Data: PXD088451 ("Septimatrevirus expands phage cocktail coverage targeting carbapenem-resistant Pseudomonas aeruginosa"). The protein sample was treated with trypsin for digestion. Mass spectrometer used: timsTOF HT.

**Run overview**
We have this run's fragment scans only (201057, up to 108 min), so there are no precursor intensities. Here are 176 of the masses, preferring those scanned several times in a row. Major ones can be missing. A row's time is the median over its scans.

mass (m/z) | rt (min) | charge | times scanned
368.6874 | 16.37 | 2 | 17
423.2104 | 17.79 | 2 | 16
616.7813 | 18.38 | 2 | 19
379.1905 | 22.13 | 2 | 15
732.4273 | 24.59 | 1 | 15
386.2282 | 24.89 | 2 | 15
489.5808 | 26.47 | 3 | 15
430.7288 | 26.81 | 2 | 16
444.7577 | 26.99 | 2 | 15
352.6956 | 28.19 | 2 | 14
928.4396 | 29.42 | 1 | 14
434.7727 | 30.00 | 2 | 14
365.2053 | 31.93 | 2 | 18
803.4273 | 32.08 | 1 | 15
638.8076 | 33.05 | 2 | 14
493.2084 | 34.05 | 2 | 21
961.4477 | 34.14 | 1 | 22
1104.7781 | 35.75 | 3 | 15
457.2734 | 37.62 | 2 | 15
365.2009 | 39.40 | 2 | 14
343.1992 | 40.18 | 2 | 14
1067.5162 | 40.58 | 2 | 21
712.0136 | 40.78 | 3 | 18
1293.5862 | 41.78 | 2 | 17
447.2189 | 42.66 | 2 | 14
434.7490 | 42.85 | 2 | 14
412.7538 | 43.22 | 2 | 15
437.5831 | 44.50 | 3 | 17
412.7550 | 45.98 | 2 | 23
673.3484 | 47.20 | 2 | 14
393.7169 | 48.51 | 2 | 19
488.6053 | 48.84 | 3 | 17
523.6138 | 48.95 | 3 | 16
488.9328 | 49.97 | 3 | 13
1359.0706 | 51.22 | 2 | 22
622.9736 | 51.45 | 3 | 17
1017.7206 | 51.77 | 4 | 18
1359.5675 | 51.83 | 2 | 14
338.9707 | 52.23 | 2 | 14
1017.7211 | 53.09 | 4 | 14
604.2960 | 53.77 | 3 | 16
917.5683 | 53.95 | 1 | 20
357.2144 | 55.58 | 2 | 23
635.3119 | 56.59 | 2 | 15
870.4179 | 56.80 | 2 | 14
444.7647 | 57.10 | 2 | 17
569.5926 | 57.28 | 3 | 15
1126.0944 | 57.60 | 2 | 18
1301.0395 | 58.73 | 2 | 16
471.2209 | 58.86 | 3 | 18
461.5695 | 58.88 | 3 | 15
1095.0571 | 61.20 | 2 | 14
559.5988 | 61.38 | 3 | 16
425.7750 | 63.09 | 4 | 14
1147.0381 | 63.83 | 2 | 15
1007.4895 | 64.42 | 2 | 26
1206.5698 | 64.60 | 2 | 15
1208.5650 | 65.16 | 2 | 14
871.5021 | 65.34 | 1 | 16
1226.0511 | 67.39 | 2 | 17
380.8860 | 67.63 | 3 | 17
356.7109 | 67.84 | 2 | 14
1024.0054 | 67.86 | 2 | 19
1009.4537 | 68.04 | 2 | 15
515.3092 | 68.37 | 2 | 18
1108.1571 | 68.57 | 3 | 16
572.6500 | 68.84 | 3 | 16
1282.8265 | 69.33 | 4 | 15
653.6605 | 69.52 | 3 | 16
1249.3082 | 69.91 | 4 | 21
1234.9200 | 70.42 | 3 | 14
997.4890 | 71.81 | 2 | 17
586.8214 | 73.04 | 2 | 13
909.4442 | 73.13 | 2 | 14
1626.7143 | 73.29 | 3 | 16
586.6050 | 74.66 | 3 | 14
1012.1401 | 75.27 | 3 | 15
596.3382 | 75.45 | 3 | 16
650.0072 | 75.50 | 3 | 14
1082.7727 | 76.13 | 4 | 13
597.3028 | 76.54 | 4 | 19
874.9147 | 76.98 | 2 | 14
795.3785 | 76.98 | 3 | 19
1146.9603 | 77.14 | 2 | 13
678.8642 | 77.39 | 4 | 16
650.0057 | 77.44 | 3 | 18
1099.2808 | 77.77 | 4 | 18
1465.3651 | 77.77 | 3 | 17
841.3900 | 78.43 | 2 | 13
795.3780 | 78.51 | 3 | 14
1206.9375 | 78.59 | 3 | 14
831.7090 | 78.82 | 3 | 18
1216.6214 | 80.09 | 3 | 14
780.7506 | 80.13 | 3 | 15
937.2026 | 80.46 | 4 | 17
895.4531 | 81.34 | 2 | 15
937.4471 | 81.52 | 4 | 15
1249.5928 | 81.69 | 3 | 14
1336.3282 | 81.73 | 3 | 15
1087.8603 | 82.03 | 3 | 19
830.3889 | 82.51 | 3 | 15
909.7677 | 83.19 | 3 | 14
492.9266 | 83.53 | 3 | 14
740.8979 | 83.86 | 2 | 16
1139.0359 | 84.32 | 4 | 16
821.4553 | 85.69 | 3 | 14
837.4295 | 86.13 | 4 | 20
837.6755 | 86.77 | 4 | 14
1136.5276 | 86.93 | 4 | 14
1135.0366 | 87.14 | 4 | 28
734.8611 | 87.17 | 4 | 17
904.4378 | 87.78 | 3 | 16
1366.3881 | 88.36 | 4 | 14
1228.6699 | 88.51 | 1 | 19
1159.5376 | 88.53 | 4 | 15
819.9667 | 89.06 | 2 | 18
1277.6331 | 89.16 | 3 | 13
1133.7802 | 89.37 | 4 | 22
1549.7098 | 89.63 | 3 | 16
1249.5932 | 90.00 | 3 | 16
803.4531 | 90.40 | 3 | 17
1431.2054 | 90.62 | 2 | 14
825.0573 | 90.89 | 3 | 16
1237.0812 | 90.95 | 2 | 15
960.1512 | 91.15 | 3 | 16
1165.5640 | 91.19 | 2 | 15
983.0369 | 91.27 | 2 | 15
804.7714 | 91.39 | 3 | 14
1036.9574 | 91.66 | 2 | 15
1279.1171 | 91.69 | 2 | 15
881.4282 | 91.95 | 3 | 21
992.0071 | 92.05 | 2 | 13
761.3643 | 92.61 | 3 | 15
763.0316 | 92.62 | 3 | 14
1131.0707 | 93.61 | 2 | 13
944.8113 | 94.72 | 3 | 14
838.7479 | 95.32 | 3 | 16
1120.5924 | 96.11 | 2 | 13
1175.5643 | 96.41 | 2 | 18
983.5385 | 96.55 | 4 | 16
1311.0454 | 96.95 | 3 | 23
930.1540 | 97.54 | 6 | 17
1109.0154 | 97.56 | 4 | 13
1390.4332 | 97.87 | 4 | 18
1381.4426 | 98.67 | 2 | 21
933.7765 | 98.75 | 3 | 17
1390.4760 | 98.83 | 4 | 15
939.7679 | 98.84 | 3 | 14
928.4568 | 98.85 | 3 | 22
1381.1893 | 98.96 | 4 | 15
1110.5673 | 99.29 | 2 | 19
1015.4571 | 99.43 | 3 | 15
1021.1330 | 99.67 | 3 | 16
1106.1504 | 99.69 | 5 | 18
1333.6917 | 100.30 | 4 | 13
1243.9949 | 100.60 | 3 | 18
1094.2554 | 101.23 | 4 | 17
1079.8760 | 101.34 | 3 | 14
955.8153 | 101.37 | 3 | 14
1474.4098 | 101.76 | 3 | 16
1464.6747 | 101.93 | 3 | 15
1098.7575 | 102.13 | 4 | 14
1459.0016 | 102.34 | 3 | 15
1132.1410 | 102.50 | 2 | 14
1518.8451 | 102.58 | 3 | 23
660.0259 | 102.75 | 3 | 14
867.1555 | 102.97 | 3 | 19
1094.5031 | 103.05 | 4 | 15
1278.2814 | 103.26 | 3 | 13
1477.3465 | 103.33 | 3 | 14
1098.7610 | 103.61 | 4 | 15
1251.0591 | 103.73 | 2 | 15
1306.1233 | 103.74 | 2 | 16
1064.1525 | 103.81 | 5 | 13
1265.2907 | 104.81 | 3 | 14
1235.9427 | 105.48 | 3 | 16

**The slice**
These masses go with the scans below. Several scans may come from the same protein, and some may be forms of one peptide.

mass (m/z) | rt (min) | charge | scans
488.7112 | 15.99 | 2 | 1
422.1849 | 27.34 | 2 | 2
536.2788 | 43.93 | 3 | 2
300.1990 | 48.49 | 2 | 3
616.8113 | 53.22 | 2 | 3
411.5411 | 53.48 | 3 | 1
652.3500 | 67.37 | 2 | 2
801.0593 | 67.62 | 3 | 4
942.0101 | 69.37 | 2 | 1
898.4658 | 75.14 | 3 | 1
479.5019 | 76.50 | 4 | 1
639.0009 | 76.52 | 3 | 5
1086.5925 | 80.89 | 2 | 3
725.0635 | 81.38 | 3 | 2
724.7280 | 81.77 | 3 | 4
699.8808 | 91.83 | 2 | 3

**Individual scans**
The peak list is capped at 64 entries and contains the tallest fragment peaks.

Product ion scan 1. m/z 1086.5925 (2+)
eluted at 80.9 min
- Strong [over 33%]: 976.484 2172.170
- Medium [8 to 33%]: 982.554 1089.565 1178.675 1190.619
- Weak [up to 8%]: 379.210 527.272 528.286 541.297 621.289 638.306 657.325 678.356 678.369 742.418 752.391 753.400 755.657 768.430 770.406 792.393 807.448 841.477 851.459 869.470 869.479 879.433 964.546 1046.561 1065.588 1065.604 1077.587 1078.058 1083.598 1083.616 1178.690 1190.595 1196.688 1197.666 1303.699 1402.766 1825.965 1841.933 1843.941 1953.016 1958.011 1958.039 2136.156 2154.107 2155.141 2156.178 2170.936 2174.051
Ion assignments:
* 379.210 = y3 +GFR
* 678.356 = y6 +PTT
* 792.393 = y7 +N
* 879.433 = y8 +S
* 976.484 = y9 +P
* 1089.565 = y10 +L
* 1190.619 = y11 +T
* 1303.699 = y12 +L
* 1402.766 = y13 +V
* 1958.039 = y18
* 528.286 = b5
* 657.325 = b6 +E
* 770.406 = b7 +L
* 869.470 = b8 +V
* 982.554 = b9 +L
* 1083.598 = b10 +T
* 1196.688 = b11 +L
* 752.391 = b7-H2O
* 851.459 = b8-H2O
* 964.546 = b9-H2O
* 1065.588 = b10-H2O
* 1178.675 = b11-H2O
* 841.477 = a8
* 1077.587 = precursor-H2O²⁺
* 1078.058 = precursor-NH3²⁺
* 2172.170 = precursor
Sequences that fit:
1. LTQGQELVLTLPSNPTTGFR (99%)

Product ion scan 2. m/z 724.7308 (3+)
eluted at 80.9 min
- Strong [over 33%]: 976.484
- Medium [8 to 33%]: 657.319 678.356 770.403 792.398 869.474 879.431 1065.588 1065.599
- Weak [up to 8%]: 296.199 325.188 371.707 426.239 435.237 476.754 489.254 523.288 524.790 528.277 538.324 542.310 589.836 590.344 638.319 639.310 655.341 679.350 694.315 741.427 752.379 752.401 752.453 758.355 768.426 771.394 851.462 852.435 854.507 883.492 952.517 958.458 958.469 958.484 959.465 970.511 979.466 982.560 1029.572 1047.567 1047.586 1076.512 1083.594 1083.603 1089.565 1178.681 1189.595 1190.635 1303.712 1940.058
The same neutral mass as scan 1, at another charge and at about the same time. The peaks in common include that scan's b8, b9, b10, y6, y7, y8, y9 and y10.
Ion assignments:
* 678.356 = y6
* 792.398 = y7 +N
* 879.431 = y8 +S
* 976.484 = y9 +P
* 1089.565 = y10 +L
* 528.277 = b5
* 657.319 = b6 +E
* 770.403 = b7 +L
* 869.474 = b8 +V
* 982.560 = b9 +L
* 1083.603 = b10 +T
* 958.469 = y9-H2O
* 959.465 = y9-NH3
* 970.511 = y18-H2O²⁺
* 325.188 = b3-H2O
* 639.310 = b6-H2O
* 851.462 = b8-H2O
* 1065.599 = b10-H2O
* 1178.681 = b11-H2O
Sequences that fit:
1. LTQGQELVLTLPSNPTTGFR (99%)

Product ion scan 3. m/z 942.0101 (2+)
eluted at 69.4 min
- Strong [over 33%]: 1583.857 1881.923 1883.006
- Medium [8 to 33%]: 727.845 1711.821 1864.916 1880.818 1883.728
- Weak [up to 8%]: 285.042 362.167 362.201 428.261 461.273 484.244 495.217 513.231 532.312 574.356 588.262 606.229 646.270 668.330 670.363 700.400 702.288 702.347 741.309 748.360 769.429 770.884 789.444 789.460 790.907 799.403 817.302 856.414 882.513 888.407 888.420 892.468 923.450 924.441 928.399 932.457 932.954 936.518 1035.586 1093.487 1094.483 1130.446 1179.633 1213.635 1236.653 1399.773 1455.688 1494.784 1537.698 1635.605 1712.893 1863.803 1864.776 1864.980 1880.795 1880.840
Ion assignments:
* 428.261 = y4
* 670.363 = y7 +GAN
* 769.429 = y8 +V
* 882.513 = y9 +I
* 1399.773 = y14
* 1583.857 = y16 +PS
* 1712.893 = y17 +E
* 892.468 = y18²⁺ +A
* 484.244 = b5
* 668.330 = b7 +PS
* 888.407 = b9 +GY
* 1213.635 = b12 +LIV
* 1883.006 = precursor
Sequences that fit:
1. VAEPSPSGYLIVGANPVGR (99%)

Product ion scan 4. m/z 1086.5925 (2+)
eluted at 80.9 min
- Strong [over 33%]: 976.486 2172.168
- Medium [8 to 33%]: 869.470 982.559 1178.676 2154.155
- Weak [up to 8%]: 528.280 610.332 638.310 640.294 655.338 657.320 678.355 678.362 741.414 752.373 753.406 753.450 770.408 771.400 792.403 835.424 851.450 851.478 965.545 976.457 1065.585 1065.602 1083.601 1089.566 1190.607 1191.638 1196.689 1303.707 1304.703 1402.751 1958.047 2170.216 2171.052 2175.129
The same precursor as scan 1 and at about the same time. Shared peaks include scan 1's y6, y7, y9, y10, y11, y12, y13 and y18.
Ion assignments:
* 678.355 = y6
* 792.403 = y7 +N
* 976.486 = y9 +PS
* 1089.566 = y10 +L
* 1190.607 = y11 +T
* 1303.707 = y12 +L
* 1402.751 = y13 +V
* 1958.047 = y18
* 528.280 = b5
* 657.320 = b6 +E
* 770.408 = b7 +L
* 869.470 = b8 +V
* 982.559 = b9 +L
* 1083.601 = b10 +T
* 1196.689 = b11 +L
* 640.294 = b6-NH3
* 851.450 = b8-H2O
* 965.545 = b9-NH3
* 1065.602 = b10-H2O
* 1178.676 = b11-H2O
* 2172.168 = precursor
Sequences that fit:
1. LTQGQELVLTLPSNPTTGFR (99%)

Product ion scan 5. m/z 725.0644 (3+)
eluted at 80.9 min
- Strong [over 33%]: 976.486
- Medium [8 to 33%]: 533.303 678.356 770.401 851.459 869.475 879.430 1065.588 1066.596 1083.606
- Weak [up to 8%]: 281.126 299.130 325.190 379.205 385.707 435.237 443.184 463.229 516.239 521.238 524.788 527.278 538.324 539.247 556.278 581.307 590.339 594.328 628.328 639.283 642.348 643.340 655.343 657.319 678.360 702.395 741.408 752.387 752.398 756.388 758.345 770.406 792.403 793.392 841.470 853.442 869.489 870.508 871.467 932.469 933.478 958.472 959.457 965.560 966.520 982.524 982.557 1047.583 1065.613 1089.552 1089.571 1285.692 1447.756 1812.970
Ion assignments:
* 379.205 = y3 +GFR
* 581.307 = y5 +TT
* 678.356 = y6 +P
* 792.403 = y7 +N
* 879.430 = y8 +S
* 976.486 = y9 +P
* 1089.571 = y10 +L
* 657.319 = b6
* 770.406 = b7 +L
* 869.475 = b8 +V
* 982.557 = b9 +L
* 1083.606 = b10 +T
* 463.229 = y4-NH3
* 958.472 = y9-H2O
* 959.457 = y9-NH3
* 1285.692 = y12-H2O
* 1812.970 = y17-NH3
* 325.190 = b3-H2O
* 752.398 = b7-H2O
* 851.459 = b8-H2O
* 1065.588 = b10-H2O
* 1066.596 = b10-H2O 13C
Sequences that fit:
1. LTQGQELVLTLPSNPTTGFR selected as M+1 (99%)

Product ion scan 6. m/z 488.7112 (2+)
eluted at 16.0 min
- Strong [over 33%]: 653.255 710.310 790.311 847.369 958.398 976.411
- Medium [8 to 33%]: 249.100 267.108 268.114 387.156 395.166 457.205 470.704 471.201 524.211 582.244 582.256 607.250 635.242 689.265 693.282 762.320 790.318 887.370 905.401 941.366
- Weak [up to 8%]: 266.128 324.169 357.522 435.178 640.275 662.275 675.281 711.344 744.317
Ion assignments:
* 324.169 = y3 +HPA
* 582.256 = y5 +EE
* 710.310 = y6 +Q
* 847.369 = y7 +H
* 267.108 = b2 +EH
* 395.166 = b3 +Q
* 524.211 = b4 +E
* 653.255 = b5 +E
* 790.311 = b6 +H
* 887.370 = b7 +P
* 693.282 = y6-NH3
* 249.100 = b2-H2O
* 635.242 = b5-H2O
* 435.178 = b7-H2O²⁺
* 762.320 = a6
* 976.411 = precursor
Sequences that fit:
1. EHQEEHPA (99%)

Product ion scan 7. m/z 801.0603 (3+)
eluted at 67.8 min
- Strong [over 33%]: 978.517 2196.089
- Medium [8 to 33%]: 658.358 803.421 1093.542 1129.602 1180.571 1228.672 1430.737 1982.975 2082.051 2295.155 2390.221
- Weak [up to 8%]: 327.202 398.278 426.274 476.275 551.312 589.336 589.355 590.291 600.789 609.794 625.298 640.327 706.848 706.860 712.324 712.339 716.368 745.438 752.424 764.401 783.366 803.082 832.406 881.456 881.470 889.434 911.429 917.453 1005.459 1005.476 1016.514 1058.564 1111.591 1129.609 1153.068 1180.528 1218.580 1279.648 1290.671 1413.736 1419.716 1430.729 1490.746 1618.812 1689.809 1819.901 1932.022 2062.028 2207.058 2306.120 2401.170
Ion assignments:
* 625.298 = y5
* 712.324 = y6 +S
* 783.366 = y7 +A
* 911.429 = y8 +Q
* 1982.975 = y18
* 1290.671 = b12
* 1419.716 = b13 +E
* 1490.746 = b14 +A
* 1618.812 = b15 +Q
* 2401.170 = precursor
Sequences that fit:
1. FDVGLSDKTDVLEAQASYDTAR (90%)

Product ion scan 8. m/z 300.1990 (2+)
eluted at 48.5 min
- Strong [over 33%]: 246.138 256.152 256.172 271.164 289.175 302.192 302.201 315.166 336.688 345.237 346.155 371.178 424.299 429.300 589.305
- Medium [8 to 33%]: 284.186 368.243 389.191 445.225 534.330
Ion assignments: -
Sequences that fit: no reliable match

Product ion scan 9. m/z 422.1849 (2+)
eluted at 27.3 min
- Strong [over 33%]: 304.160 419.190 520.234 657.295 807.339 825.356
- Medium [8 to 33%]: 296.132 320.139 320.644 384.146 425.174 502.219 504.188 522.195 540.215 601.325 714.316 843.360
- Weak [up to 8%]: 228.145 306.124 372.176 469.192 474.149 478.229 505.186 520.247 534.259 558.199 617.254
Ion assignments:
* 304.160 = y2 +ER
* 419.190 = y3 +D
* 520.234 = y4 +T
* 657.295 = y5 +H
* 714.316 = y6 +G
* 425.174 = b4
* 540.215 = b5 +D
* 502.219 = y4-H2O
* 306.124 = b3-H2O
* 522.195 = b5-H2O
* 296.132 = a3
* 843.360 = precursor
Sequences that fit:
1. EGHTDER (99%)

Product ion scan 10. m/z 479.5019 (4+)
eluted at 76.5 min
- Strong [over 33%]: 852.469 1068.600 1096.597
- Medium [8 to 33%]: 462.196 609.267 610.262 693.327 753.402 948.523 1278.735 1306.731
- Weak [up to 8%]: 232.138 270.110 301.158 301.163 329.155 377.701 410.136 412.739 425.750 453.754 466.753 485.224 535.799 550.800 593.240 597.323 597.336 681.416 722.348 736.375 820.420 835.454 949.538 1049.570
Ion assignments:
* 232.138 = y2 +GR
* 462.196 = y4 +DN(deam)
* 609.267 = y5 +F
* 722.348 = y6 +L
* 753.402 = b6
* 852.469 = b7 +V
* 949.538 = b8 +P
* 1096.597 = b9 +F
* 597.323 = b10²⁺ +P
* 1306.731 = b11 +L
* 736.375 = b6-NH3
* 835.454 = b7-NH3
* 466.753 = b8-NH3²⁺
* 1068.600 = a9
* 1278.735 = a11
Sequences that fit:
1. RLDRPDVPFPLFDN(deam)GR (90%)

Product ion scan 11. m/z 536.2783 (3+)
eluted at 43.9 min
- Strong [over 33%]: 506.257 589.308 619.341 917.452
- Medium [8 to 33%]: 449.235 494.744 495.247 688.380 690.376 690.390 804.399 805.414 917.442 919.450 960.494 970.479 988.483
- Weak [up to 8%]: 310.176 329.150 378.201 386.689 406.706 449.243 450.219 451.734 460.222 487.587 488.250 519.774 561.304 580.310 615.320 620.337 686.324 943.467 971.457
Ion assignments:
* 378.201 = y4
* 449.235 = y5 +A
* 506.257 = y6 +G
* 619.341 = y7 +L
* 310.176 = y7²⁺
* 690.376 = y8 +A
* 805.414 = y9 +D
* 919.450 = y10 +N
* 460.222 = y10²⁺
* 589.308 = b6
* 688.380 = b7 +V
* 917.452 = b9 +ND
* 988.483 = b10 +A
* 494.744 = b10²⁺
* 615.320 = b13²⁺ +LGA
* 488.250 = y6-H2O
* 450.219 = b9-H2O²⁺
* 970.479 = b10-H2O
* 971.457 = b10-NH3
* 960.494 = a10
* 495.247 = b10²⁺ 13C
Sequences that fit:
1. SPHGPIVNDALGASSGK (99%)

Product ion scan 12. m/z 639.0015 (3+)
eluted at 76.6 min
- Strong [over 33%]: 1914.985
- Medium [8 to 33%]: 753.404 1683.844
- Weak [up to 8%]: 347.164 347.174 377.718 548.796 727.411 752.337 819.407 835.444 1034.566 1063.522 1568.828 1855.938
Ion assignments:
* 347.164 = y3 +N(deam)GR
* 819.407 = y7
* 1063.522 = y9 +PF
* 753.404 = b6
* 548.796 = b9²⁺ +VPF
* 727.411 = b12²⁺ +PLF
* 1568.828 = b13 +D
* 1683.844 = b14 +N(deam)
* 835.444 = b7-NH3
* 1914.985 = precursor
Sequences that fit:
1. RLDRPDVPFPLFDN(deam)GR (85%)

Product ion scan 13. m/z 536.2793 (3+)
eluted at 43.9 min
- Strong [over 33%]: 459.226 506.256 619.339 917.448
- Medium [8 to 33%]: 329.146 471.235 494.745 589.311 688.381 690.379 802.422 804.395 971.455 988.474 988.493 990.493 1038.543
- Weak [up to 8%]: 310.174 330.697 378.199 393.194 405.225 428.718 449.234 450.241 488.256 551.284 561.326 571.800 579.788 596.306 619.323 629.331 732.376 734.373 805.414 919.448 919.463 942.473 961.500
The same precursor as scan 11 and at about the same time. The peaks in common include scan 11's y4, y5, y6, y7, y7²⁺, y8, y9 and y10.
Ion assignments:
* 378.199 = y4
* 449.234 = y5 +A
* 506.256 = y6 +G
* 619.339 = y7 +L
* 310.174 = y7²⁺
* 690.379 = y8 +A
* 805.414 = y9 +D
* 919.448 = y10 +N
* 589.311 = b6
* 688.381 = b7 +V
* 802.422 = b8 +N
* 917.448 = b9 +D
* 459.226 = b9²⁺
* 988.493 = b10 +A
* 494.745 = b10²⁺
* 551.284 = b11²⁺ +L
* 579.788 = b12²⁺ +G
* 488.256 = y6-H2O
* 393.194 = b8-NH3²⁺
* 971.455 = b10-NH3
* 329.146 = int(VND)
* 405.225 = int(HGPI)
Sequences that fit:
1. SPHGPIVNDALGASSGK (99%)

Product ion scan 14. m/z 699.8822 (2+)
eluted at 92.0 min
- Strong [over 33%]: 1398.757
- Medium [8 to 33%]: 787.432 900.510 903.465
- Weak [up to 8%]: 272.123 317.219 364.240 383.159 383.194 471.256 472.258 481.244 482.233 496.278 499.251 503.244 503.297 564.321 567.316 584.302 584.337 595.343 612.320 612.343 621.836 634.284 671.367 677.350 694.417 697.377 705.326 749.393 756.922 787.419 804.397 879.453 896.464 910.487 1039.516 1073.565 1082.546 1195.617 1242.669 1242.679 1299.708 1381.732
Ion assignments:
* 317.219 = y3 +LGK
* 503.297 = y4 +W
* 787.419 = y6 +HF
* 900.510 = y7 +L
* 564.321 = y9²⁺ +NL
* 1242.669 = y10 +D
* 621.836 = y10²⁺
* 671.367 = y11²⁺ +V
* 272.123 = b3 +GVD
* 499.251 = b5 +NL
* 612.343 = b6 +L
* 749.393 = b7 +H
* 896.464 = b8 +F
* 1082.546 = b9 +W
* 1195.617 = b10 +L
* 481.244 = b5-H2O
* 482.233 = b5-NH3
* 879.453 = b8-NH3
* 471.256 = a5
* 584.337 = a6
* 1398.757 = precursor
* 584.302 = int(LHFW)
Sequences that fit:
1. GVDNLLHFWLGK (99%)

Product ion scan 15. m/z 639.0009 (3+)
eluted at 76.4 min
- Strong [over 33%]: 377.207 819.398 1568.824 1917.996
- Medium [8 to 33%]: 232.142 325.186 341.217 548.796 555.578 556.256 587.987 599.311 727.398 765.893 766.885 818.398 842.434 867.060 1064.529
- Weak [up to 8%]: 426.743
Same precursor as scan 12 and at about the same time. The peaks in common include that scan's b9²⁺, b12²⁺, b13 and y7.
Ion assignments:
* 232.142 = y2 +GR
* 819.398 = y7
* 765.893 = y13²⁺
* 377.207 = b6²⁺
* 426.743 = b7²⁺ +V
* 548.796 = b9²⁺ +PF
* 727.398 = b12²⁺ +PLF
* 1568.824 = b13 +D
* 842.434 = b14²⁺ +N(deam)
Sequences that fit:
1. RLDRPDVPFPLFDN(deam)GR (90%)

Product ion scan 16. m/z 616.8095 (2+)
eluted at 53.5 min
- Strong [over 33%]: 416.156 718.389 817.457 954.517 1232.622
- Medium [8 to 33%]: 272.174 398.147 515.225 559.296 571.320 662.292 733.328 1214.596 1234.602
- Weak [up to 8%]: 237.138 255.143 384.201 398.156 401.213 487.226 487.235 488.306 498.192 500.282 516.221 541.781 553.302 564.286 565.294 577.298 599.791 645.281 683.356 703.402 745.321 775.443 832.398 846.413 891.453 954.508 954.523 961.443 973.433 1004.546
Ion assignments:
* 272.174 = y2 +PR
* 401.213 = y3 +E
* 500.282 = y4 +V
* 571.320 = y5 +A
* 718.389 = y6 +F
* 817.457 = y7 +V
* 954.517 = y8 +H
* 559.296 = y9²⁺ +Y
* 416.156 = b3 +DYH
* 515.225 = b4 +V
* 662.292 = b5 +F
* 733.328 = b6 +A
* 832.398 = b7 +V
* 961.443 = b8 +E
* 255.143 = y2-NH3
* 398.147 = b3-H2O
* 384.201 = int(HVF)
Sequences that fit:
1. DYHVFAVEPR (99%)

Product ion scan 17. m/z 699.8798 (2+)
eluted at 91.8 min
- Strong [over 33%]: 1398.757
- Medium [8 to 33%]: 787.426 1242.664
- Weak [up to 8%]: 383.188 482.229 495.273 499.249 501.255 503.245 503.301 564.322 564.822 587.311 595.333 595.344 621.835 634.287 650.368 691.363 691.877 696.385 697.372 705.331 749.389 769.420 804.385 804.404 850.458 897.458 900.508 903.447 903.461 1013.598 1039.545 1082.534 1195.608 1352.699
Same precursor as scan 14 and at about the same time. The peaks in common include scan 14's b9, b10, y4, y6, y7, y9²⁺, y10 and y10²⁺.
Ion assignments:
* 503.301 = y4
* 650.368 = y5 +F
* 787.426 = y6 +H
* 900.508 = y7 +L
* 1013.598 = y8 +L
* 564.322 = y9²⁺ +N
* 1242.664 = y10 +D
* 621.835 = y10²⁺
* 499.249 = b5
* 749.389 = b7 +LH
* 1082.534 = b9 +FW
* 1195.608 = b10 +L
* 482.229 = b5-NH3
* 691.363 = precursor-NH3²⁺
* 1398.757 = precursor
Sequences that fit:
1. GVDNLLHFWLGK (99%)

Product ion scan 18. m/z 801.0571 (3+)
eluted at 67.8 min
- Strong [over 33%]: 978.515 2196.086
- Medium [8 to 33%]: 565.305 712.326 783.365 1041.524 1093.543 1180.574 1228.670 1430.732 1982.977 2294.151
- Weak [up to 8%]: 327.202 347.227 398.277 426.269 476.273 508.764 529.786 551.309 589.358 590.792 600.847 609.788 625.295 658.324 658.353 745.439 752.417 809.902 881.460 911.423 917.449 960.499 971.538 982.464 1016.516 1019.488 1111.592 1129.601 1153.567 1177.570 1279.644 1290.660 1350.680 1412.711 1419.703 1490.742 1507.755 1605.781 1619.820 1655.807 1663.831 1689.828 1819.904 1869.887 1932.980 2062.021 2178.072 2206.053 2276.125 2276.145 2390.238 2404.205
The same precursor as scan 7 and at about the same time. The peaks in common include scan 7's b12, b13, b14, y5, y6, y7, y8 and y18.
Ion assignments:
* 625.295 = y5
* 712.326 = y6 +S
* 783.365 = y7 +A
* 911.423 = y8 +Q
* 982.464 = y9 +A
* 1869.887 = y17
* 1982.977 = y18 +L
* 1177.570 = b11
* 1290.660 = b12 +L
* 1419.703 = b13 +E
* 1490.742 = b14 +A
* 809.902 = b15²⁺ +Q
* 1689.828 = b16 +A
Sequences that fit:
1. FDVGLSDKTDVLEAQASYDTAR (90%)

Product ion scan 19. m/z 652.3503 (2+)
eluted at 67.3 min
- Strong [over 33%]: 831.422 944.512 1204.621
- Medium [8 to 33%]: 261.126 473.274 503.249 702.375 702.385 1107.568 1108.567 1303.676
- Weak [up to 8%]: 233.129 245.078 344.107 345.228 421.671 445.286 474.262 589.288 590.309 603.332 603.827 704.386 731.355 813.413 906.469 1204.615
Ion assignments:
* 345.228 = y3 +AVR
* 474.262 = y4 +E
* 589.288 = y5 +D
* 702.375 = y6 +L
* 831.422 = y7 +E
* 944.512 = y8 +I
* 1107.568 = y9 +Y
* 1204.621 = y10 +P
* 473.274 = b4
* 813.413 = y7-H2O
* 245.078 = int(DE)
* 503.249 = int(PYIE)
* 1108.567 = y9 13C
Sequences that fit:
1. VPYIELDEAVR (99%)

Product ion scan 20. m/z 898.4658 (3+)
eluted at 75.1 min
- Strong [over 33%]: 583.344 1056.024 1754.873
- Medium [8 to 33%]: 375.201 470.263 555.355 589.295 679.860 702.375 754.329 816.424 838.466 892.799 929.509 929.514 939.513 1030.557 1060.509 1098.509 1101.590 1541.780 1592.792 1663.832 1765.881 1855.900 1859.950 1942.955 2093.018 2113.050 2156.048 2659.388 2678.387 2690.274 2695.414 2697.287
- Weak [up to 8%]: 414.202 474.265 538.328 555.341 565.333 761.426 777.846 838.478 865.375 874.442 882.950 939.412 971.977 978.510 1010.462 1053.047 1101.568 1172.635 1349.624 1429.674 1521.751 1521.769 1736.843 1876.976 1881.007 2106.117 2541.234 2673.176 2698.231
Ion assignments:
* 375.201 = y3 +AER
* 474.265 = y4 +V
* 589.295 = y5 +D
* 702.375 = y6 +L
* 816.424 = y7 +N
* 929.509 = y8 +L
* 1030.557 = y9 +T
* 1101.590 = y10 +A
* 1172.635 = y11 +A
* 1754.873 = y17
* 1855.900 = y18 +T
* 1942.955 = y19 +S
* 971.977 = y19²⁺
* 1056.024 = y21²⁺ +PA
* 470.263 = b5
* 583.344 = b6 +I
* 838.466 = b9 +PAS
* 939.513 = b10 +T
* 1521.751 = b16
* 1592.792 = b17 +A
* 1663.832 = b18 +A
* 1736.843 = y17-H2O
* 2093.018 = y21-H2O
* 565.333 = b6-H2O
* 1859.950 = b20-H2O
* 555.355 = a6
* 892.799 = precursor-NH3³⁺
Sequences that fit:
1. LLADGIPASTPDGQGQAATLNLDVAER (99%)

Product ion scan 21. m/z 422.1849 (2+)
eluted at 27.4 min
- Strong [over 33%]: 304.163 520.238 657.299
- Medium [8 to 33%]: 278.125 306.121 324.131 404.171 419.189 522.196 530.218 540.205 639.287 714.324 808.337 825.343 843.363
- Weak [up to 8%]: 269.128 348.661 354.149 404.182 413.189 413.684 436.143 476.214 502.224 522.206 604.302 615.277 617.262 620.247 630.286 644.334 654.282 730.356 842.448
The same precursor as scan 9 and at about the same time. Recurring here: that scan's b5, y2, y3, y4, y5 and y6.
Ion assignments:
* 304.163 = y2 +ER
* 419.189 = y3 +D
* 520.238 = y4 +T
* 657.299 = y5 +H
* 714.324 = y6 +G
* 324.131 = b3 +EGH
* 540.205 = b5 +TD
* 502.224 = y4-H2O
* 639.287 = y5-H2O
* 348.661 = y6-H2O²⁺
* 306.121 = b3-H2O
* 522.196 = b5-H2O
* 843.363 = precursor
Sequences that fit:
1. EGHTDER (99%)

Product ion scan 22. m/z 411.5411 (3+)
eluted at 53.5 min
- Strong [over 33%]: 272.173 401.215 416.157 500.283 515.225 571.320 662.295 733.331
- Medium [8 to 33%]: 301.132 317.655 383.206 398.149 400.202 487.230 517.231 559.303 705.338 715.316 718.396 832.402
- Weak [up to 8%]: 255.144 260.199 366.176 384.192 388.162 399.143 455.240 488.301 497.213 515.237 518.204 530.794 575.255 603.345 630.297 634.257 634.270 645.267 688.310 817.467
The same neutral mass as scan 16, in a different charge state and at about the same time. Recurring here: that scan's b6, b7, y2, y3, y4, y5, y6 and y7.
Ion assignments:
* 272.173 = y2 +PR
* 401.215 = y3 +E
* 500.283 = y4 +V
* 571.320 = y5 +A
* 718.396 = y6 +F
* 817.467 = y7 +V
* 416.157 = b3 +DYH
* 515.225 = b4 +V
* 662.295 = b5 +F
* 733.331 = b6 +A
* 832.402 = b7 +V
* 255.144 = y2-NH3
* 383.206 = y3-H2O
* 384.192 = y3-NH3
* 398.149 = b3-H2O
* 497.213 = b4-H2O
* 715.316 = b6-H2O
* 388.162 = a3
* 487.230 = a4
* 705.338 = a6
* 301.132 = int(YH)
* 400.202 = int(YHV)
* 455.240 = int(HVFA)
Sequences that fit:
1. DYHVFAVEPR (99%)

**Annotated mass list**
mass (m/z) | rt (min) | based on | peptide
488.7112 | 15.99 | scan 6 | EHQEEHPA
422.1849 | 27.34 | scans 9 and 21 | EGHTDER
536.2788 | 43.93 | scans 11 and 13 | SPHGPIVNDALGASSGK
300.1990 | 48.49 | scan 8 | unknown
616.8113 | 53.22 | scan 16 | DYHVFAVEPR
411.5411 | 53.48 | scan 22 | DYHVFAVEPR
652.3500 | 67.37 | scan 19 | VPYIELDEAVR
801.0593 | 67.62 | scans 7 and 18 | FDVGLSDKTDVLEAQASYDTAR
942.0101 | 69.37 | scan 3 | VAEPSPSGYLIVGANPVGR
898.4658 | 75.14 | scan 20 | LLADGIPASTPDGQGQAATLNLDVAER
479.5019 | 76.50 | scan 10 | RLDRPDVPFPLFDN(deam)GR
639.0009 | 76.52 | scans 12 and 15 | RLDRPDVPFPLFDN(deam)GR
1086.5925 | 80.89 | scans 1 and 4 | LTQGQELVLTLPSNPTTGFR
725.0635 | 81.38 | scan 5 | LTQGQELVLTLPSNPTTGFR selected as M+1
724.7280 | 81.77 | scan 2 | LTQGQELVLTLPSNPTTGFR
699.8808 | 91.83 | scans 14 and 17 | GVDNLLHFWLGK